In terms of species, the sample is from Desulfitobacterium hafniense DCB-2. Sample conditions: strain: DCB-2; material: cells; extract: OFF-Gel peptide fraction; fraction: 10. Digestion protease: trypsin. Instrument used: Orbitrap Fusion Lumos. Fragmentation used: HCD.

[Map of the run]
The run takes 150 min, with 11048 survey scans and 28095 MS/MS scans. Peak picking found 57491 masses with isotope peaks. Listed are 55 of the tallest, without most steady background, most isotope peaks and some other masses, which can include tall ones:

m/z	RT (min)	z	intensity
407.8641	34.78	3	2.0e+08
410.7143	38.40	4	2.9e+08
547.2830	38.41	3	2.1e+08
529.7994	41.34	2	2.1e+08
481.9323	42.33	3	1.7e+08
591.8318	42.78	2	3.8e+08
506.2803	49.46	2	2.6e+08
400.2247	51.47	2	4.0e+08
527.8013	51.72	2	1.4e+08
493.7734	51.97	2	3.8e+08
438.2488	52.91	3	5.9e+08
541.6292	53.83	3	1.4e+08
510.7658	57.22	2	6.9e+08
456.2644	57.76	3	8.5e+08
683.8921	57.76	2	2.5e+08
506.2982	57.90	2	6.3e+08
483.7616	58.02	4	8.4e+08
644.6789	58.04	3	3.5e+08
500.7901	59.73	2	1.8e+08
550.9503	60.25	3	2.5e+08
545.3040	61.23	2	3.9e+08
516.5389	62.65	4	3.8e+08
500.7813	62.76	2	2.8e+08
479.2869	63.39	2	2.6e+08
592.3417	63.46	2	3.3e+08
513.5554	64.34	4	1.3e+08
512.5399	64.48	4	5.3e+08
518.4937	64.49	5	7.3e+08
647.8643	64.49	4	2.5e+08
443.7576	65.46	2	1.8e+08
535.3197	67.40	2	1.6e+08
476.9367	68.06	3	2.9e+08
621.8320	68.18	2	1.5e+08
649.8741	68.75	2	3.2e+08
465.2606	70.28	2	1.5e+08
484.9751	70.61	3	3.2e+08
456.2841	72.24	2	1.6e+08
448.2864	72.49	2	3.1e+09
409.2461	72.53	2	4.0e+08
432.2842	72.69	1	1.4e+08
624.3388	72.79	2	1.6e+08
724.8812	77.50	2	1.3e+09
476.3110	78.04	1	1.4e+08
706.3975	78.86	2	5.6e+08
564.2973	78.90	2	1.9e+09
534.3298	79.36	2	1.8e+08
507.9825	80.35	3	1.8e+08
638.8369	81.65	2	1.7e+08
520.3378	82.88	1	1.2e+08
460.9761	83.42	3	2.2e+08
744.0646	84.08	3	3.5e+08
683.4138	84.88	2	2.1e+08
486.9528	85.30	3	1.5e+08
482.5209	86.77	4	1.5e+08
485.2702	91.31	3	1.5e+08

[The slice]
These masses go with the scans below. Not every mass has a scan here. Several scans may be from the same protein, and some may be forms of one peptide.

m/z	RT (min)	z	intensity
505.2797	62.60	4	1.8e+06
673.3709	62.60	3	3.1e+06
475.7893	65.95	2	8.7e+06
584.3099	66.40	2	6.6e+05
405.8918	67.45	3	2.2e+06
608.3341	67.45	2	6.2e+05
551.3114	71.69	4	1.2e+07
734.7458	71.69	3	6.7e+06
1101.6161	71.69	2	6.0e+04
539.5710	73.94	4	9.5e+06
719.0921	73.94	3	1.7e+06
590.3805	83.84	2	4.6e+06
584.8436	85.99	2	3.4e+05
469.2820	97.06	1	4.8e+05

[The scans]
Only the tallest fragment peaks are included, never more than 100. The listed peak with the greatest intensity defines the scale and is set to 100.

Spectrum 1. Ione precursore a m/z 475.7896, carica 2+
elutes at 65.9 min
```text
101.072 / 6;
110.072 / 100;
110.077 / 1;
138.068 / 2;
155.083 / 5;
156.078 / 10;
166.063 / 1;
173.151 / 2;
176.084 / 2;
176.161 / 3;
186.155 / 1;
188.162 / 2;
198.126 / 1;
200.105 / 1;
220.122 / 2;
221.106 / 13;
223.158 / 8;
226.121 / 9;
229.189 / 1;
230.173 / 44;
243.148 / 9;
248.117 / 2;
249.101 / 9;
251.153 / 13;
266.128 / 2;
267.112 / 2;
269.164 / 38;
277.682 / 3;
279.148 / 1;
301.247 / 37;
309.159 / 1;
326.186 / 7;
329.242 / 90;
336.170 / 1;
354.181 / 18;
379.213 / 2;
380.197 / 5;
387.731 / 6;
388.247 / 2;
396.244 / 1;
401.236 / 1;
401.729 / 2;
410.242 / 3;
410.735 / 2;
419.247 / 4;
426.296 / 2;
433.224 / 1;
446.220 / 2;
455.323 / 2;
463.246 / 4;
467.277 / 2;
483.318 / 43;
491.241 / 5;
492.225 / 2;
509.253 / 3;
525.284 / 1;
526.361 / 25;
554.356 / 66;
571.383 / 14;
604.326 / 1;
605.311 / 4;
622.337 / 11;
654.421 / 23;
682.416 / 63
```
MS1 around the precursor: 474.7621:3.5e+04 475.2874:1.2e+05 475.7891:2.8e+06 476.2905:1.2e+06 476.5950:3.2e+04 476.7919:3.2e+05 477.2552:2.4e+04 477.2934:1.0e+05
ID: [+229.1629]-VPGAQHL (confidence 99%)
Source protein: Carbon monoxide dehydrogenase (Dhaf_2798, B8FXA3)
Peak identities: 101.07 [imm. Q] | 110.07 [imm. H] | 155.08 [PG internal] | 200.11 [AQ internal] | 226.12 [y(4)-NH3++] | 230.17 [whole tag] | 251.15 [y(2)-H2O+] | 266.13 [QH internal] | 269.16 [y(2)+] | 301.25 [a(1)+] | 329.24 [b(1)+] | 354.18 [PGAQ internal] | 379.21 [y(3)-H2O+] | 380.20 [y(3)-NH3+] | 401.24 [b(6)-H2O++] | 401.73 [b(6)-NH3++] | 410.24 [b(6)++] | 426.30 [b(2)+] | 455.32 [a(3)+] | 467.28 [precursor-NH3++] | 483.32 [b(3)+] | 491.24 [PGAQH internal] | 525.28 [y(5)+] | 526.36 [a(4)+] | 554.36 [b(4)+] | 605.31 [y(6)-NH3+] | 622.34 [y(6)+] | 654.42 [a(5)+] | 682.42 [b(5)+]

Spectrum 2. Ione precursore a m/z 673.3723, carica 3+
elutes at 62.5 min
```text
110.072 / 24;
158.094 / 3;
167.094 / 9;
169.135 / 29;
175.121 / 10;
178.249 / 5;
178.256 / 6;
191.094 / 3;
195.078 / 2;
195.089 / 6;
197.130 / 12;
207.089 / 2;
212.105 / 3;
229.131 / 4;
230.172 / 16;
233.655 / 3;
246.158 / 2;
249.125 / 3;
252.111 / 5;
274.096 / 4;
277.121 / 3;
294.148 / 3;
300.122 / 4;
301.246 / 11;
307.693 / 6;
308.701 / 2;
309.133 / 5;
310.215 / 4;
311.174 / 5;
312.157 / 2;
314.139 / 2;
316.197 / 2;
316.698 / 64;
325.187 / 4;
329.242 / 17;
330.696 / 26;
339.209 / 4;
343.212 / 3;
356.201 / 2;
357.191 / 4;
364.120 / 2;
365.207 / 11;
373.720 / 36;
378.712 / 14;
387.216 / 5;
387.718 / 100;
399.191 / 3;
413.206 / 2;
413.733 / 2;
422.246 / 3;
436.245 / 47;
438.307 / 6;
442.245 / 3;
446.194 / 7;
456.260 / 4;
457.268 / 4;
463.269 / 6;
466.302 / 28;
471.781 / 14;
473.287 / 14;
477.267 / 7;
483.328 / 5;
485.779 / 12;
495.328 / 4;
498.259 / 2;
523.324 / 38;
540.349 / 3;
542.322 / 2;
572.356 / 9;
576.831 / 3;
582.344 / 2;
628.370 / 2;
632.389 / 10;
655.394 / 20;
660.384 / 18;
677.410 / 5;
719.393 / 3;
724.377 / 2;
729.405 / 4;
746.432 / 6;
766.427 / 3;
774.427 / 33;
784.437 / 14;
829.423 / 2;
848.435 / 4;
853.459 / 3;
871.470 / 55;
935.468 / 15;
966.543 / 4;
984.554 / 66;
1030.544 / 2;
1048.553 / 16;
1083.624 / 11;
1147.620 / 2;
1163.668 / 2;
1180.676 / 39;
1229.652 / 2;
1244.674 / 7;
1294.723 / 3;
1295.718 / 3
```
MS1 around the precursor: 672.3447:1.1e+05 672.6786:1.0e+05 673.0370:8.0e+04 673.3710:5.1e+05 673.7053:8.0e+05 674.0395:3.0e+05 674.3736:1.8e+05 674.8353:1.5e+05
ID: [+229.1629]-VHGHNPVLSEM[+15.9949]VVGAAR (confidence 99%)
Source protein: Carbon monoxide dehydrogenase (Dhaf_2798, B8FXA3)
Peak identities: 110.07 [imm. H] | 158.09 [y(1)-NH3+] | 167.09 [HG-CO internal] | 169.14 [PV-CO internal] | 175.12 [y(1)+] | 195.09 [HG internal] | 197.13 [PV internal] | 212.11 [NP internal] | 229.13 [y(2)-NH3+] | 230.17 [whole tag] | 233.66 [b(2)++] | 246.16 [y(2)+] | 252.11 [HN internal] | 301.25 [a(1)+] | 309.13 [GHN internal] | 310.22 [PVL internal] | 311.17 [NPV internal] | 329.24 [b(1)+] | 330.70 [b(4)++] | 357.19 [y(4)-NH3+] | 364.12 [SEM[+15.9949] internal] | 378.71 [b(5)-H2O++] | 387.72 [b(5)++] | 436.25 [b(6)++] | 438.31 [a(2)+] | 446.19 [HGHN internal] | 456.26 [y(5)-NH3+] | 466.30 [b(2)+] | 473.29 [y(5)+] | 477.27 [b(7)-NH3++] | 485.78 [b(7)++] | 495.33 [a(3)+] | 523.32 [b(3)+] | 542.32 [b(8)++] | 572.36 [y(6)+] | 576.83 [b(9)-H2O++] | 632.39 [a(4)+] | 655.39 [y(7)-CH4SO+] | 660.38 [b(4)+] | 719.39 [y(7)+] | 746.43 [a(5)+] | 774.43 [b(5)+] | 784.44 [y(8)-CH4SO+] | 848.44 [y(8)+] | 871.47 [y(9)-CH4SO+] | 935.47 [y(9)+] | 984.55 [y(10)-CH4SO+] | 1030.54 [y(10)-H2O+] | 1048.55 [y(10)+] | 1083.62 [y(11)-CH4SO+] | 1147.62 [y(11)+] | 1180.68 [y(12)-CH4SO+] | 1244.67 [y(12)+] | 1294.72 [y(13)-CH4SO+] | 1295.72 [y(13)-CH4SO+ isotope]

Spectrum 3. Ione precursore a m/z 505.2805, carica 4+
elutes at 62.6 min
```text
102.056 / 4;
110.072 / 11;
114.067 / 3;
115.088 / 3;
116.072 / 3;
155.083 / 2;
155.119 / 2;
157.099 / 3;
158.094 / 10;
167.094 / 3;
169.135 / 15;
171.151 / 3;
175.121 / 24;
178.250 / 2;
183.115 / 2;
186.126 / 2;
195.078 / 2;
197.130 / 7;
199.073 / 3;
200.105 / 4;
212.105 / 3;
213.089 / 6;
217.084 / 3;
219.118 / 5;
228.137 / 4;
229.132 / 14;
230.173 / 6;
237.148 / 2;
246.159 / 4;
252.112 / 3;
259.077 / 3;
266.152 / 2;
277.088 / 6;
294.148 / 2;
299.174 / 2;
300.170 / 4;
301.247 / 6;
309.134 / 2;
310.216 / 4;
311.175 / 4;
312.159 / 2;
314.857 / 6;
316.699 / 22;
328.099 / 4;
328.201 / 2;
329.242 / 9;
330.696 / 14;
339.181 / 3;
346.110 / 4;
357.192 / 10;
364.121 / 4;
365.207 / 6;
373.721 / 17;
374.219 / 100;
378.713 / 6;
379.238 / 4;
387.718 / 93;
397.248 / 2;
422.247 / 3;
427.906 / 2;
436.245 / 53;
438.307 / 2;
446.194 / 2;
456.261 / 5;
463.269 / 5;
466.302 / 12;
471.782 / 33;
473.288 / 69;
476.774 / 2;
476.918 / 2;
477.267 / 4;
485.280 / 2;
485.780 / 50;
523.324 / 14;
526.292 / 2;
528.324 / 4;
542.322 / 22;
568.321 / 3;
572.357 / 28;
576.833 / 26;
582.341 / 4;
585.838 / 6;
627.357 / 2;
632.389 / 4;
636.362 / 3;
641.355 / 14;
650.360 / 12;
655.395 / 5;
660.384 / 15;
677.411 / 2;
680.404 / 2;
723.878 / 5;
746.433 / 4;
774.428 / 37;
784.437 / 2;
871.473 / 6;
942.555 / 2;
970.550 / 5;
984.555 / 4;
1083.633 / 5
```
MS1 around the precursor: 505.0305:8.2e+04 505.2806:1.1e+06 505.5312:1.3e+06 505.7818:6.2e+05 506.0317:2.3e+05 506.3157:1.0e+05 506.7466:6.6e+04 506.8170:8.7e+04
Same neutral mass as scan 2, in a different charge state and at about the same time. The peaks in common include scan 2's b(5)++, b(6)++, b(7)++, b(8)++, y(1)+, y(2)+, y(5)+ and y(6)+.
ID: [+229.1629]-VHGHNPVLSEM[+15.9949]VVGAAR (confidence 99%)
Source protein: Carbon monoxide dehydrogenase (Dhaf_2798, B8FXA3)
Peak identities: 102.06 [imm. E] | 110.07 [imm. H] | 157.10 [VG internal] | 158.09 [y(1)-NH3+] | 169.14 [PV-CO internal] | 175.12 [y(1)+] | 197.13 [PV internal] | 199.07 [SE-H2O internal] | 200.11 [GAA internal] | 212.11 [NP internal] | 217.08 [SE internal] | 228.14 [VGA internal] | 229.13 [y(2)-NH3+] | 230.17 [whole tag] | 237.15 [y(5)++] | 246.16 [y(2)+] | 252.11 [HN internal] | 259.08 [EM[+15.9949]-H2O internal] | 277.09 [EM[+15.9949] internal] | 299.17 [VGAA internal] | 300.17 [y(3)-NH3+] | 301.25 [a(1)+] | 309.13 [GHN internal] | 310.22 [PVL internal] | 311.18 [NPV internal] | 329.24 [b(1)+] | 330.70 [b(4)++] | 346.11 [SEM[+15.9949]-H2O internal] | 357.19 [y(4)-NH3+] | 364.12 [SEM[+15.9949] internal] | 374.22 [y(4)+] | 378.71 [b(5)-H2O++] | 387.72 [b(5)++] | 397.25 [PVLS internal] | 436.25 [b(6)++] | 438.31 [a(2)+] | 446.19 [HGHN internal] | 456.26 [y(5)-NH3+] | 466.30 [b(2)+] | 473.29 [y(5)+] | 476.77 [b(7)-H2O++] | 477.27 [b(7)-NH3++] | 485.78 [b(7)++] | 523.32 [b(3)+] | 526.29 [PVLSE internal] | 542.32 [b(8)++] | 572.36 [y(6)+] | 576.83 [b(9)-H2O++] | 585.84 [b(9)++] | 632.39 [a(4)+] | 641.36 [b(10)-H2O++] | 650.36 [b(10)++] | 655.40 [y(7)-CH4SO+] | 660.38 [b(4)+] | 723.88 [b(11)++] | 746.43 [a(5)+] | 774.43 [b(5)+] | 784.44 [y(8)-CH4SO+] | 871.47 [y(9)-CH4SO+] | 942.56 [a(7)+] | 970.55 [b(7)+] | 984.56 [y(10)-CH4SO+] | 1083.63 [b(8)+]

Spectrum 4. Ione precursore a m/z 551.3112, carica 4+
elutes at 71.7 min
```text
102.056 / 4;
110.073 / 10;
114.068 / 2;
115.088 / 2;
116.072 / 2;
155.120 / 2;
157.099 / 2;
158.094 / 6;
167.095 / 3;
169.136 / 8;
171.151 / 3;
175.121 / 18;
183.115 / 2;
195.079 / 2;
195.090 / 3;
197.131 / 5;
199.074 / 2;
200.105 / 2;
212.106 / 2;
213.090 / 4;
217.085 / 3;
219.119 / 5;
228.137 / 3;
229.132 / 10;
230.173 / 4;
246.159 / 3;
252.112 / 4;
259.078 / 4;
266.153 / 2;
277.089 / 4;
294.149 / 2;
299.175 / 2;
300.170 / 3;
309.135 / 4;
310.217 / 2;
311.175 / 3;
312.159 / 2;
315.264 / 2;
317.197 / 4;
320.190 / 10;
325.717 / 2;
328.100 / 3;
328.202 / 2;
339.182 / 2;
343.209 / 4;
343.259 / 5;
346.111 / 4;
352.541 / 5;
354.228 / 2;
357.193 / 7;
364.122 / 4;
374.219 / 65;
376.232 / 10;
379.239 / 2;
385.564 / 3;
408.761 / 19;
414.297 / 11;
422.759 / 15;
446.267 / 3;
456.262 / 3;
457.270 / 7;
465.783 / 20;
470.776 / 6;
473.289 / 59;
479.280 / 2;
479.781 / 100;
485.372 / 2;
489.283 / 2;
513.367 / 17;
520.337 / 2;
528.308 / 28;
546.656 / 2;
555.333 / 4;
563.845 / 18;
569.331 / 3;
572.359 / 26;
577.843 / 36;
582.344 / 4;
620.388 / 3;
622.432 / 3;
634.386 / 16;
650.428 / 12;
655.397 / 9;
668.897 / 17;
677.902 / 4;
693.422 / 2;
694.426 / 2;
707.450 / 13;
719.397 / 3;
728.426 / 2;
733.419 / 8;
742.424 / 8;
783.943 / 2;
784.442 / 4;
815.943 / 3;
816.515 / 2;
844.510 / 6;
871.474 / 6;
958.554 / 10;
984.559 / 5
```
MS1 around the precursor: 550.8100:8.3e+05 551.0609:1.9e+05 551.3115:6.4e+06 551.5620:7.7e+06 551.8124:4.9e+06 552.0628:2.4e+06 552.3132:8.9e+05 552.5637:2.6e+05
Against scan 2, the neutral mass is about 184.12 Da heavier. Recurring here: scan 2's y(1)+, y(2)+, y(5)+, y(6)+ and y(7)+. Shifted by that mass, divided by the ion's charge: that scan's b(1)+ to 513.37 (b(3)+ here), b(2)+ to 650.43 (b(4)+ here), b(2)++ to 325.72 (b(4)++ here), b(3)+ to 707.45 (b(5)+ here), b(4)+ to 844.51 (b(6)+ here).
ID: [+229.1629]-IAVHGHNPVLSEM[+15.9949]VVGAAR (confidence 99%)
Source protein: Carbon monoxide dehydrogenase (Dhaf_2798, B8FXA3)
Peak identities: 102.06 [imm. E] | 110.07 [imm. H] | 157.10 [VG internal] | 158.09 [y(1)-NH3+] | 167.10 [HG-CO internal] | 169.14 [PV-CO internal] | 175.12 [y(1)+] | 195.09 [HG internal] | 197.13 [PV internal] | 199.07 [SE-H2O internal] | 200.11 [GAA internal] | 212.11 [NP internal] | 217.09 [SE internal] | 228.14 [VGA internal] | 229.13 [y(2)-NH3+] | 230.17 [whole tag] | 246.16 [y(2)+] | 252.11 [HN internal] | 259.08 [EM[+15.9949]-H2O internal] | 277.09 [EM[+15.9949] internal] | 299.18 [VGAA internal] | 300.17 [y(3)-NH3+] | 309.14 [GHN internal] | 310.22 [PVL internal] | 311.18 [NPV internal] | 315.26 [a(1)+] | 317.20 [y(3)+] | 320.19 [b(7)+++] | 325.72 [b(4)++] | 343.26 [b(1)+] | 346.11 [SEM[+15.9949]-H2O internal] | 352.54 [b(8)+++] | 354.23 [b(5)++] | 357.19 [y(4)-NH3+] | 364.12 [SEM[+15.9949] internal] | 374.22 [y(4)+] | 385.56 [b(9)+++] | 414.30 [b(2)+] | 422.76 [b(6)++] | 456.26 [y(5)-NH3+] | 470.78 [b(7)-H2O++] | 473.29 [y(5)+] | 479.78 [b(7)++] | 485.37 [a(3)+] | 513.37 [b(3)+] | 528.31 [b(8)++] | 555.33 [y(6)-NH3+] | 569.33 [b(9)-NH3++] | 572.36 [y(6)+] | 577.84 [b(9)++] | 622.43 [a(4)+] | 634.39 [b(10)++] | 650.43 [b(4)+] | 655.40 [y(7)-CH4SO+] | 668.90 [b(11)-H2O++] | 677.90 [b(11)++] | 707.45 [b(5)+] | 719.40 [y(7)+] | 733.42 [b(12)-H2O++] | 742.42 [b(12)++] | 784.44 [y(8)-CH4SO+] | 815.94 [b(13)++] | 816.52 [a(6)+] | 844.51 [b(6)+] | 871.47 [y(9)-CH4SO+] | 958.55 [b(7)+] | 984.56 [y(10)-CH4SO+]

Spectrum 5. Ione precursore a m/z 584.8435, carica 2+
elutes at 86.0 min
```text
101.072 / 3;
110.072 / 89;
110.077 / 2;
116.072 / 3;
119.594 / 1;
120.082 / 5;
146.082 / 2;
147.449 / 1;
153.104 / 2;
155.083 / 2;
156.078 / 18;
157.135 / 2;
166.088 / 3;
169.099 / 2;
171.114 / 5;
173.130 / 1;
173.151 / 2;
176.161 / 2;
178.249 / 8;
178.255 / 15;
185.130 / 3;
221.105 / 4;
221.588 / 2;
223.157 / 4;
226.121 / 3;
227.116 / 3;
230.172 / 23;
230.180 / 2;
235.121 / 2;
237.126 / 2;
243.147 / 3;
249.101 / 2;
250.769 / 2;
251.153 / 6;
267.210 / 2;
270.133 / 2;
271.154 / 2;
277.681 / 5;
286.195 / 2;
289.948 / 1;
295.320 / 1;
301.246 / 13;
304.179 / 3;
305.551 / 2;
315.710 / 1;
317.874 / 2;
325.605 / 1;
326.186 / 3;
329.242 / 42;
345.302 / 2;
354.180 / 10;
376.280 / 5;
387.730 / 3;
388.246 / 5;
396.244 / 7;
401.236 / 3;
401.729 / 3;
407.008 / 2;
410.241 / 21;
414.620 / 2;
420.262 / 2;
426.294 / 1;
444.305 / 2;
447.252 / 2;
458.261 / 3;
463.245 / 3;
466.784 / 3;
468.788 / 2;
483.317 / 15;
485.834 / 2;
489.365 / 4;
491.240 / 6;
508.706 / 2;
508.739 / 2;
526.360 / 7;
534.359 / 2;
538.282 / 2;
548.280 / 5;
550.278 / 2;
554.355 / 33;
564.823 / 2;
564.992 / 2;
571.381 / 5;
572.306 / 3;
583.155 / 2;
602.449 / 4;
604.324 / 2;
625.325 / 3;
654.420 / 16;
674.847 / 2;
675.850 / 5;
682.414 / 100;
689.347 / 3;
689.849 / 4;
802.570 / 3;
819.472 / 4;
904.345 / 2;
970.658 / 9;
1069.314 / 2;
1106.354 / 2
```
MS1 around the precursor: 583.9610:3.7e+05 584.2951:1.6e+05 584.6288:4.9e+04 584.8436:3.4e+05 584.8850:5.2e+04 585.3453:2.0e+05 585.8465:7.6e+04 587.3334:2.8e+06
Against scan 1, this peptide measures about 218.11 Da heavier. The peaks in common include that scan's b(1)+, b(2)+, b(3)+, b(4)+, b(5)+ and b(6)++.
ID: [+229.1629]-VPGAQHLAF (confidence 99%)
Source protein: Carbon monoxide dehydrogenase (Dhaf_2798, B8FXA3)
Peak identities: 101.07 [imm. Q] | 110.07 [imm. H] | 120.08 [imm. F] | 155.08 [PG internal] | 157.14 [LA-CO internal] | 166.09 [y(1)+] | 185.13 [LA internal] | 223.16 [HL-CO internal] | 226.12 [PGA internal] | 230.17 [whole tag] | 237.13 [y(2)+] | 251.15 [HL internal] | 301.25 [a(1)+] | 329.24 [b(1)+] | 354.18 [PGAQ internal] | 401.24 [b(6)-H2O++] | 401.73 [b(6)-NH3++] | 410.24 [b(6)++] | 426.29 [b(2)+] | 466.78 [b(7)++] | 483.32 [b(3)+] | 491.24 [PGAQH internal] | 526.36 [a(4)+] | 554.36 [b(4)+] | 604.32 [PGAQHL internal] | 654.42 [a(5)+] | 682.41 [b(5)+] | 819.47 [b(6)+]

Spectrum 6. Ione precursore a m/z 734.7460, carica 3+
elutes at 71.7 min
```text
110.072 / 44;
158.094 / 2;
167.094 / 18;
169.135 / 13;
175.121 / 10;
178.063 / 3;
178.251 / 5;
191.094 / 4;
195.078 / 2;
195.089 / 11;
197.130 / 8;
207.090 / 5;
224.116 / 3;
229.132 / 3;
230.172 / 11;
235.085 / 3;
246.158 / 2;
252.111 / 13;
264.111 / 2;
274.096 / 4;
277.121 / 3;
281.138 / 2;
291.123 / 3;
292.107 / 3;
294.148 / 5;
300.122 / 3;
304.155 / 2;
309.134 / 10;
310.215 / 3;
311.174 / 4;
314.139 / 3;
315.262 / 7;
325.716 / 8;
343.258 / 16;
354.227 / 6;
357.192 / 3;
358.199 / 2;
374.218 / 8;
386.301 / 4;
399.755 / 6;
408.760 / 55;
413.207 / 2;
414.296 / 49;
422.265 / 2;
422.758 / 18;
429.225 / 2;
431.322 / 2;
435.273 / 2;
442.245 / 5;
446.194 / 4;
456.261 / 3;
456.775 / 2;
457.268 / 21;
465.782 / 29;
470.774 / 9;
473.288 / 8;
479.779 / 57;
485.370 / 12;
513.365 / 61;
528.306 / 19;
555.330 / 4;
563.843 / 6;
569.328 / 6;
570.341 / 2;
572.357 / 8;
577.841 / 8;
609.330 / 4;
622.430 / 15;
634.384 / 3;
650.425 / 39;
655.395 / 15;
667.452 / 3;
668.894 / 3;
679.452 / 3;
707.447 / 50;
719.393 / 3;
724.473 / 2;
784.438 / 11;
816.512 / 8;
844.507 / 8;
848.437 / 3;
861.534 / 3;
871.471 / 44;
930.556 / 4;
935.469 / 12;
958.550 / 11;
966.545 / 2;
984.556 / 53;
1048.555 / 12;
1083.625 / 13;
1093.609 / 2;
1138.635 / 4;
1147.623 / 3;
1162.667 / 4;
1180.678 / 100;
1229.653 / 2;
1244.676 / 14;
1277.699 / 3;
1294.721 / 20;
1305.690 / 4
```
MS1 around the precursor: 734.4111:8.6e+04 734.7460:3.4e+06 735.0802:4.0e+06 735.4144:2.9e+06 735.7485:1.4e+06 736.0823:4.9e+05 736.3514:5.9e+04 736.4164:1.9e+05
The same neutral mass as scan 4, at another charge and at about the same time. Recurring here: scan 4's b(9)++, b(10)++, y(1)+, y(2)+, y(4)+, y(5)+, y(6)+ and y(7)+.
ID: [+229.1629]-IAVHGHNPVLSEM[+15.9949]VVGAAR (confidence 99%)
Source protein: Carbon monoxide dehydrogenase (Dhaf_2798, B8FXA3)
Peak identities: 110.07 [imm. H] | 158.09 [y(1)-NH3+] | 167.09 [HG-CO internal] | 169.14 [PV-CO internal] | 175.12 [y(1)+] | 195.09 [HG internal] | 197.13 [PV internal] | 224.12 [HN-CO internal] | 229.13 [y(2)-NH3+] | 230.17 [whole tag] | 246.16 [y(2)+] | 252.11 [HN internal] | 309.13 [GHN internal] | 310.22 [PVL internal] | 311.17 [NPV internal] | 315.26 [a(1)+] | 325.72 [b(4)++] | 343.26 [b(1)+] | 354.23 [b(5)++] | 357.19 [y(4)-NH3+] | 374.22 [y(4)+] | 386.30 [a(2)+] | 414.30 [b(2)+] | 422.76 [b(6)++] | 446.19 [HGHN internal] | 456.26 [y(5)-NH3+] | 470.77 [b(7)-H2O++] | 473.29 [y(5)+] | 479.78 [b(7)++] | 485.37 [a(3)+] | 513.37 [b(3)+] | 528.31 [b(8)++] | 555.33 [y(6)-NH3+] | 569.33 [b(9)-NH3++] | 572.36 [y(6)+] | 577.84 [b(9)++] | 622.43 [a(4)+] | 634.38 [b(10)++] | 650.43 [b(4)+] | 655.40 [y(7)-CH4SO+] | 668.89 [b(11)-H2O++] | 679.45 [a(5)+] | 707.45 [b(5)+] | 719.39 [y(7)+] | 784.44 [y(8)-CH4SO+] | 816.51 [a(6)+] | 844.51 [b(6)+] | 848.44 [y(8)+] | 871.47 [y(9)-CH4SO+] | 930.56 [a(7)+] | 935.47 [y(9)+] | 958.55 [b(7)+] | 984.56 [y(10)-CH4SO+] | 1048.56 [y(10)+] | 1083.63 [y(11)-CH4SO+] | 1147.62 [y(11)+] | 1180.68 [y(12)-CH4SO+] | 1244.68 [y(12)+] | 1294.72 [y(13)-CH4SO+]

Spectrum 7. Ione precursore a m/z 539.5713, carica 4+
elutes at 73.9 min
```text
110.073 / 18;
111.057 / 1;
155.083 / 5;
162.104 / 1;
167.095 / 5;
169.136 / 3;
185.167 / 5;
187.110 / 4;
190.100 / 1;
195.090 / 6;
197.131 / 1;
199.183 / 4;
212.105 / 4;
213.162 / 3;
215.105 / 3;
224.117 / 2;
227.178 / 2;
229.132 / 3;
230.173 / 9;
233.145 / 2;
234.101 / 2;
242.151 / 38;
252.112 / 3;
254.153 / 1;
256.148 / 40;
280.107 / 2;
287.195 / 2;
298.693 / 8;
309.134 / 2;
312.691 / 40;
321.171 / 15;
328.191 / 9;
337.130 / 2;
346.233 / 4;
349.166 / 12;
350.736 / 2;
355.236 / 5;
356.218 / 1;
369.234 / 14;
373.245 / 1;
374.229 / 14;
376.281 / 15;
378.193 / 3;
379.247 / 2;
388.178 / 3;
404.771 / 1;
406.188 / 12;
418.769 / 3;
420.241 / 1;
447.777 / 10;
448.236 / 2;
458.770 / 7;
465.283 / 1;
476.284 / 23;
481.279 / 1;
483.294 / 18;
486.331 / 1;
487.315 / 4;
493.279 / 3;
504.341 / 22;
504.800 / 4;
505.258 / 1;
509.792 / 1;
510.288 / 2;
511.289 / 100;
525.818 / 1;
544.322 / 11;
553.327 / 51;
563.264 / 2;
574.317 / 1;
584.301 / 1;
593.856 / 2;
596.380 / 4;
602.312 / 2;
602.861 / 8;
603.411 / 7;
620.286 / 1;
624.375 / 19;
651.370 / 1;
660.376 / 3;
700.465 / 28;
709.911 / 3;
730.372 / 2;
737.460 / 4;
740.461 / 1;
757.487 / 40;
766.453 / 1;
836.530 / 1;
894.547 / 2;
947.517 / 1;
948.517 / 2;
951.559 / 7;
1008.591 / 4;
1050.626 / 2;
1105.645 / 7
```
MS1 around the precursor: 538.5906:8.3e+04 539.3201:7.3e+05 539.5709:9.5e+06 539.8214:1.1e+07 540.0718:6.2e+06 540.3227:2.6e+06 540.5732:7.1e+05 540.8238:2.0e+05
ID: [+229.1629]-GSHLLVDVPGGHGPVQK[+229.1629] (confidence 99%)
Source protein: Molybdopterin molybdenumtransferase (Dhaf_4098, B8FTL5)
Peak identities: 110.07 [imm. H] | 155.08 [PG internal] | 167.10 [GH-CO internal] | 169.14 [VP-CO internal] | 185.17 [LV-CO internal] | 187.11 [VD-CO internal] | 195.09 [GH internal] | 197.13 [VP internal] | 199.18 [LL-CO internal] | 212.11 [PGG internal] | 213.16 [LV internal] | 215.11 [VD internal] | 227.18 [LL internal] | 230.17 [whole tag] | 252.11 [GGH internal] | 254.15 [VPG internal] | 256.15 [b(3)++] | 287.20 [b(1)+] | 309.13 [GGHG internal] | 312.69 [b(4)++] | 328.19 [LVD internal] | 346.23 [a(2)+] | 349.17 [PGGH internal] | 350.74 [y(4)++] | 356.22 [b(2)-H2O+] | 369.23 [b(5)++] | 374.23 [b(2)+] | 376.28 [y(1)+] | 379.25 [y(5)++] | 406.19 [PGGHG internal] | 418.77 [b(6)++] | 447.78 [y(6)++] | 476.28 [b(7)++] | 483.29 [a(3)+] | 486.33 [y(2)-H2O+] | 487.32 [y(2)-NH3+] | 493.28 [b(3)-H2O+] | 504.34 [y(2)+] | 504.80 [y(8)++] | 511.29 [b(3)+] | 525.82 [b(8)++] | 553.33 [y(9)++] | 593.86 [b(10)-H2O++] | 596.38 [a(4)+] | 602.86 [y(10)++] | 603.41 [y(3)+] | 624.38 [b(4)+] | 651.37 [y(11)-H2O++] | 660.38 [y(11)++] | 700.47 [y(4)+] | 709.91 [y(12)++] | 737.46 [b(5)+] | 740.46 [y(5)-NH3+] | 757.49 [y(5)+] | 766.45 [y(13)++] | 836.53 [b(6)+] | 894.55 [y(6)+] | 951.56 [b(7)+] | 1008.59 [y(8)+] | 1050.63 [b(8)+] | 1105.65 [y(9)+]

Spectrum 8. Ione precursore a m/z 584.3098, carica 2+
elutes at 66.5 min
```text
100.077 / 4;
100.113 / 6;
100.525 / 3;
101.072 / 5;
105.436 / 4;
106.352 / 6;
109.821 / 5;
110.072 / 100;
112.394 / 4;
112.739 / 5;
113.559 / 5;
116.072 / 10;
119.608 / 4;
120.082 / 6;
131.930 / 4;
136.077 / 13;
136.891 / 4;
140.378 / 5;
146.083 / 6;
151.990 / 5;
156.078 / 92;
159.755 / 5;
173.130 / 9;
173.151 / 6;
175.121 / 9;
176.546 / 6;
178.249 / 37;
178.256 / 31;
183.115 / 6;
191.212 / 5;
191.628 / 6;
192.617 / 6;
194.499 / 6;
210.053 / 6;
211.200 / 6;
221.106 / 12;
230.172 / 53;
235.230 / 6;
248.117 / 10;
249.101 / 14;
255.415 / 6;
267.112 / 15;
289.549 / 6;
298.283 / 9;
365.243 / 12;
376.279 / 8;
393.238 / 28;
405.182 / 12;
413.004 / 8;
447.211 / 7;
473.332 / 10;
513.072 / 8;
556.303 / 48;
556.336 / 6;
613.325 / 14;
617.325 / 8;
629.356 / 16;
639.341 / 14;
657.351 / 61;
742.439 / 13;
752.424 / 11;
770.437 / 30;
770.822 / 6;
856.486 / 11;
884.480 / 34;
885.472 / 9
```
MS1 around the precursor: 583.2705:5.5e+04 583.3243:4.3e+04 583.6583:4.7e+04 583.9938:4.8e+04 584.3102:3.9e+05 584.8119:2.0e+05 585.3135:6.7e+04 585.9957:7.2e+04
ID: [+229.1629]-YYTLNQH (confidence 98%)
Source protein: Radical SAM core domain-containing protein (Dhaf_1335, B8G273)
Peak identities: 101.07 [imm. Q] | 110.07 [imm. H] | 136.08 [imm. Y] | 156.08 [y(1)+] | 230.17 [whole tag] | 267.11 [y(2)-NH3+] | 365.24 [a(1)+] | 393.24 [b(1)+] | 556.30 [b(2)+] | 629.36 [a(3)+] | 639.34 [b(3)-H2O+] | 657.35 [b(3)+] | 742.44 [a(4)+] | 752.42 [b(4)-H2O+] | 770.44 [b(4)+] | 856.49 [a(5)+] | 884.48 [b(5)+]

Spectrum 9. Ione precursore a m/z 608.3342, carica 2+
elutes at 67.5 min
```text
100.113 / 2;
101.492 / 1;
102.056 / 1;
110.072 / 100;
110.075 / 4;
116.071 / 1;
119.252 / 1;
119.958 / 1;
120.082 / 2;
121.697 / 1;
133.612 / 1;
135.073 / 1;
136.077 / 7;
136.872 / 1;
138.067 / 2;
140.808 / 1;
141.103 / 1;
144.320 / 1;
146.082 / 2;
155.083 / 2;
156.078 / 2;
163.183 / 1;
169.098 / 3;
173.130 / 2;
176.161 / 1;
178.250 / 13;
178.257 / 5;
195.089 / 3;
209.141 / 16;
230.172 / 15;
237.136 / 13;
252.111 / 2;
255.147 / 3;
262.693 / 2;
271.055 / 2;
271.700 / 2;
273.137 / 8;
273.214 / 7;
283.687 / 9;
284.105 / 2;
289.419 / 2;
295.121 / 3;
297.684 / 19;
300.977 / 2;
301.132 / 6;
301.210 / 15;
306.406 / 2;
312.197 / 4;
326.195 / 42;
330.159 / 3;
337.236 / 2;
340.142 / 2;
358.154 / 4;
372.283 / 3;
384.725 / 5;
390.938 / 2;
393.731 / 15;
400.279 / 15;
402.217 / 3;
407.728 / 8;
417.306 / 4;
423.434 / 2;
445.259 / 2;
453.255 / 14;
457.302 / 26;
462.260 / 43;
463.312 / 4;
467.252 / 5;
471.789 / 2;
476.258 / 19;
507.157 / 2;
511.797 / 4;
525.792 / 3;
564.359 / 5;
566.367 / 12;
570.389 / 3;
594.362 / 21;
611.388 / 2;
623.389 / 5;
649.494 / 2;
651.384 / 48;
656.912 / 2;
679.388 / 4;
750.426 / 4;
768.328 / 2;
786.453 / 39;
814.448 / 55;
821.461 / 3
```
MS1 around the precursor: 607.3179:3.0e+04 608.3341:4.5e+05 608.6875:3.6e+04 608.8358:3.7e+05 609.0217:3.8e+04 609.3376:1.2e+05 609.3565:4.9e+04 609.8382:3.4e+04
ID: [+229.1629]-AVGHGYHVF (confidence 98%)
Source protein: Cob(I)alamin adenosyltransferase (Dhaf_3008, B8FYV8)
Peak identities: 110.07 [imm. H] | 120.08 [imm. F] | 136.08 [imm. Y] | 195.09 [GH internal] | 209.14 [HV-CO internal] | 230.17 [whole tag] | 237.14 [HV internal] | 252.11 [GHG internal] | 273.14 [YH-CO internal] | 273.21 [a(1)+] | 297.68 [b(4)++] | 301.13 [YH internal] | 301.21 [b(1)+] | 326.20 [b(5)++] | 358.15 [HGY internal] | 372.28 [a(2)+] | 400.28 [b(2)+] | 402.22 [y(3)+] | 407.73 [b(6)++] | 457.30 [b(3)+] | 467.25 [b(7)-H2O++] | 476.26 [b(7)++] | 525.79 [b(8)++] | 566.37 [a(4)+] | 594.36 [b(4)+] | 623.39 [a(5)+] | 651.38 [b(5)+] | 786.45 [a(6)+] | 814.45 [b(6)+]

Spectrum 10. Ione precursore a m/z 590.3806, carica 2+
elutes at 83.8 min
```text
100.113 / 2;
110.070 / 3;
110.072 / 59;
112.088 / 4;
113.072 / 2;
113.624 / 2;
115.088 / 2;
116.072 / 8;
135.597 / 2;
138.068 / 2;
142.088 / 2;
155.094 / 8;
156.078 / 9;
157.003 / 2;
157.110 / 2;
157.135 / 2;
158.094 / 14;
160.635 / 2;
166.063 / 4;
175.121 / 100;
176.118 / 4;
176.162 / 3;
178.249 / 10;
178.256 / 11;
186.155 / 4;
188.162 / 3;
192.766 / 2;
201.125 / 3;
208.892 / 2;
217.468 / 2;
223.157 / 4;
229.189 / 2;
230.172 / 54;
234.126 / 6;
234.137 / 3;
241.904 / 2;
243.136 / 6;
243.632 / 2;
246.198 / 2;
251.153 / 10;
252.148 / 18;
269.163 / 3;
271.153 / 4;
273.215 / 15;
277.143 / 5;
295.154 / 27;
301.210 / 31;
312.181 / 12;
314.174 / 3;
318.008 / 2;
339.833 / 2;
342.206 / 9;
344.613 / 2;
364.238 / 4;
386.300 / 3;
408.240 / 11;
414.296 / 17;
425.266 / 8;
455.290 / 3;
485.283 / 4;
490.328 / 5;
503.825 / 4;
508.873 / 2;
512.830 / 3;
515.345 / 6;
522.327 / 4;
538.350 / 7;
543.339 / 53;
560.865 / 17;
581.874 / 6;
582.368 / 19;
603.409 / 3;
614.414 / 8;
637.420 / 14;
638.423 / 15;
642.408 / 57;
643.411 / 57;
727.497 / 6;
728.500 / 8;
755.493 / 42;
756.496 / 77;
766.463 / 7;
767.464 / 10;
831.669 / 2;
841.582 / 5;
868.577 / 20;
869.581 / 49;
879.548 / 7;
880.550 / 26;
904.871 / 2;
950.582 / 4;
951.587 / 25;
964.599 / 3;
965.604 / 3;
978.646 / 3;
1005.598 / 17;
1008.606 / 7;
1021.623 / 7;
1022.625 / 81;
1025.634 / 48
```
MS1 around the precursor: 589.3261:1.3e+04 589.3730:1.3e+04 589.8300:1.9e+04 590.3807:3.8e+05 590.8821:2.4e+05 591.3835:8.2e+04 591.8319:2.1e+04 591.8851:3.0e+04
ID: [+229.1629]-ALEVILHR (confidence 99%)
Source protein: Molybdopterin molybdenumtransferase (Dhaf_4098, B8FTL5)
Peak identities: 110.07 [imm. H] | 112.09 [imm. R-NH3] | 157.11 [y(1)-H2O+] | 158.09 [y(1)-NH3+] | 175.12 [y(1)+] | 230.17 [whole tag] | 273.22 [a(1)+] | 295.15 [y(2)-NH3+] | 301.21 [b(1)+] | 312.18 [y(2)+] | 342.21 [LEV internal] | 364.24 [ILH internal] | 386.30 [a(2)+] | 408.24 [y(3)-NH3+] | 414.30 [b(2)+] | 425.27 [y(3)+] | 455.29 [LEVI internal] | 515.35 [a(3)+] | 538.35 [y(4)+] | 543.34 [b(3)+] | 614.41 [a(4)+] | 637.42 [y(5)+] | 642.41 [b(4)+] | 727.50 [a(5)+] | 755.49 [b(5)+] | 766.46 [y(6)+] | 868.58 [b(6)+] | 879.55 [y(7)+]

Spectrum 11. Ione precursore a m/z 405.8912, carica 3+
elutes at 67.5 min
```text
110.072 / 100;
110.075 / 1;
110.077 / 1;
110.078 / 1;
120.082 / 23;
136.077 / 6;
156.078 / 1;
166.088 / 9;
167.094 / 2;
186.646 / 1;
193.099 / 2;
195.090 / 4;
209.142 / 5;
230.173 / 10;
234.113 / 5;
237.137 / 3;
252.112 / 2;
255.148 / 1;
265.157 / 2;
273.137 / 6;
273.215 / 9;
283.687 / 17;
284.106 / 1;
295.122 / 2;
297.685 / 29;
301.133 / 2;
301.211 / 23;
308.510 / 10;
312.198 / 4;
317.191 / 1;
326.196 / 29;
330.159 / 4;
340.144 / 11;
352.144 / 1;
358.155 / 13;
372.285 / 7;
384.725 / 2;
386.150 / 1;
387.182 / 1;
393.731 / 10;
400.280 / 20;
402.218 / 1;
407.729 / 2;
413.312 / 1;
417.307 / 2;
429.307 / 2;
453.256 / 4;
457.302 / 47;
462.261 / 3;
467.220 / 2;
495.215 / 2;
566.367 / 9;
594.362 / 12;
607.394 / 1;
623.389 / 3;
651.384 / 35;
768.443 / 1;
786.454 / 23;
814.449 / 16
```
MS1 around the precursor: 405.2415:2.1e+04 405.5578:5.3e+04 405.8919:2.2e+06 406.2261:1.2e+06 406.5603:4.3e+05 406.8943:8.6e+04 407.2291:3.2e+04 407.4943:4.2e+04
The same neutral mass as scan 9, in a different charge state and at about the same time. Shared peaks include scan 9's b(3)+, b(4)+, b(4)++, b(5)+, b(5)++, b(6)+, b(6)++ and y(3)+.
ID: [+229.1629]-AVGHGYHVF (confidence 99%)
Source protein: Cob(I)alamin adenosyltransferase (Dhaf_3008, B8FYV8)
Peak identities: 110.07 [imm. H] | 120.08 [imm. F] | 136.08 [imm. Y] | 166.09 [y(1)+] | 167.09 [GH-CO internal] | 195.09 [GH internal] | 209.14 [HV-CO internal] | 230.17 [whole tag] | 237.14 [HV internal] | 252.11 [GHG internal] | 265.16 [y(2)+] | 273.14 [YH-CO internal] | 273.22 [a(1)+] | 297.69 [b(4)++] | 301.13 [YH internal] | 301.21 [b(1)+] | 317.19 [b(5)-H2O++] | 326.20 [b(5)++] | 358.16 [HGY internal] | 372.29 [a(2)+] | 400.28 [b(2)+] | 402.22 [y(3)+] | 407.73 [b(6)++] | 429.31 [a(3)+] | 457.30 [b(3)+] | 495.22 [HGYH internal] | 566.37 [a(4)+] | 594.36 [b(4)+] | 623.39 [a(5)+] | 651.38 [b(5)+] | 786.45 [a(6)+] | 814.45 [b(6)+]

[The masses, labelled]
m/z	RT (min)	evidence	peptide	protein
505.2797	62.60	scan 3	[+229.1629]-VHGHNPVLSEM[+15.9949]VVGAAR	Carbon monoxide dehydrogenase (B8FXA3)
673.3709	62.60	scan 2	[+229.1629]-VHGHNPVLSEM[+15.9949]VVGAAR	Carbon monoxide dehydrogenase (B8FXA3)
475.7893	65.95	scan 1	[+229.1629]-VPGAQHL	Carbon monoxide dehydrogenase (B8FXA3)
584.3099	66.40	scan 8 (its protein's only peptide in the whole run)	[+229.1629]-YYTLNQH	Radical SAM core domain-containing protein (B8G273) (rests on one peptide)
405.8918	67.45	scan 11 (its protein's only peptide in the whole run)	[+229.1629]-AVGHGYHVF	Cob(I)alamin adenosyltransferase (B8FYV8) (rests on one peptide)
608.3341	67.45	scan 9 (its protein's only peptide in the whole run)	[+229.1629]-AVGHGYHVF	Cob(I)alamin adenosyltransferase (B8FYV8) (rests on one peptide)
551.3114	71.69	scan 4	[+229.1629]-IAVHGHNPVLSEM[+15.9949]VVGAAR	Carbon monoxide dehydrogenase (B8FXA3)
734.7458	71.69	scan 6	[+229.1629]-IAVHGHNPVLSEM[+15.9949]VVGAAR	Carbon monoxide dehydrogenase (B8FXA3)
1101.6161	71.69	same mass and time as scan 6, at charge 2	[+229.1629]-IAVHGHNPVLSEM[+15.9949]VVGAAR	Carbon monoxide dehydrogenase (B8FXA3)
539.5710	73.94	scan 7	[+229.1629]-GSHLLVDVPGGHGPVQK[+229.1629]	Molybdopterin molybdenumtransferase (B8FTL5)
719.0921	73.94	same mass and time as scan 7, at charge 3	[+229.1629]-GSHLLVDVPGGHGPVQK[+229.1629]	Molybdopterin molybdenumtransferase (B8FTL5)
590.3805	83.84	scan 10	[+229.1629]-ALEVILHR	Molybdopterin molybdenumtransferase (B8FTL5)
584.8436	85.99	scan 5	[+229.1629]-VPGAQHLAF	Carbon monoxide dehydrogenase (B8FXA3)
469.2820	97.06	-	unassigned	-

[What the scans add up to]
- Scans 1, 2, 3, 4, 5 and 6: 4 peptides of Carbon monoxide dehydrogenase (Dhaf_2798, B8FXA3). These scans cover residues 277-295 and 379-387 of its 672 residues.
- Scans 7 and 10: 2 peptides of Molybdopterin molybdenumtransferase (Dhaf_4098, B8FTL5). These scans cover residues 10-17 and 373-389 of its 404 residues.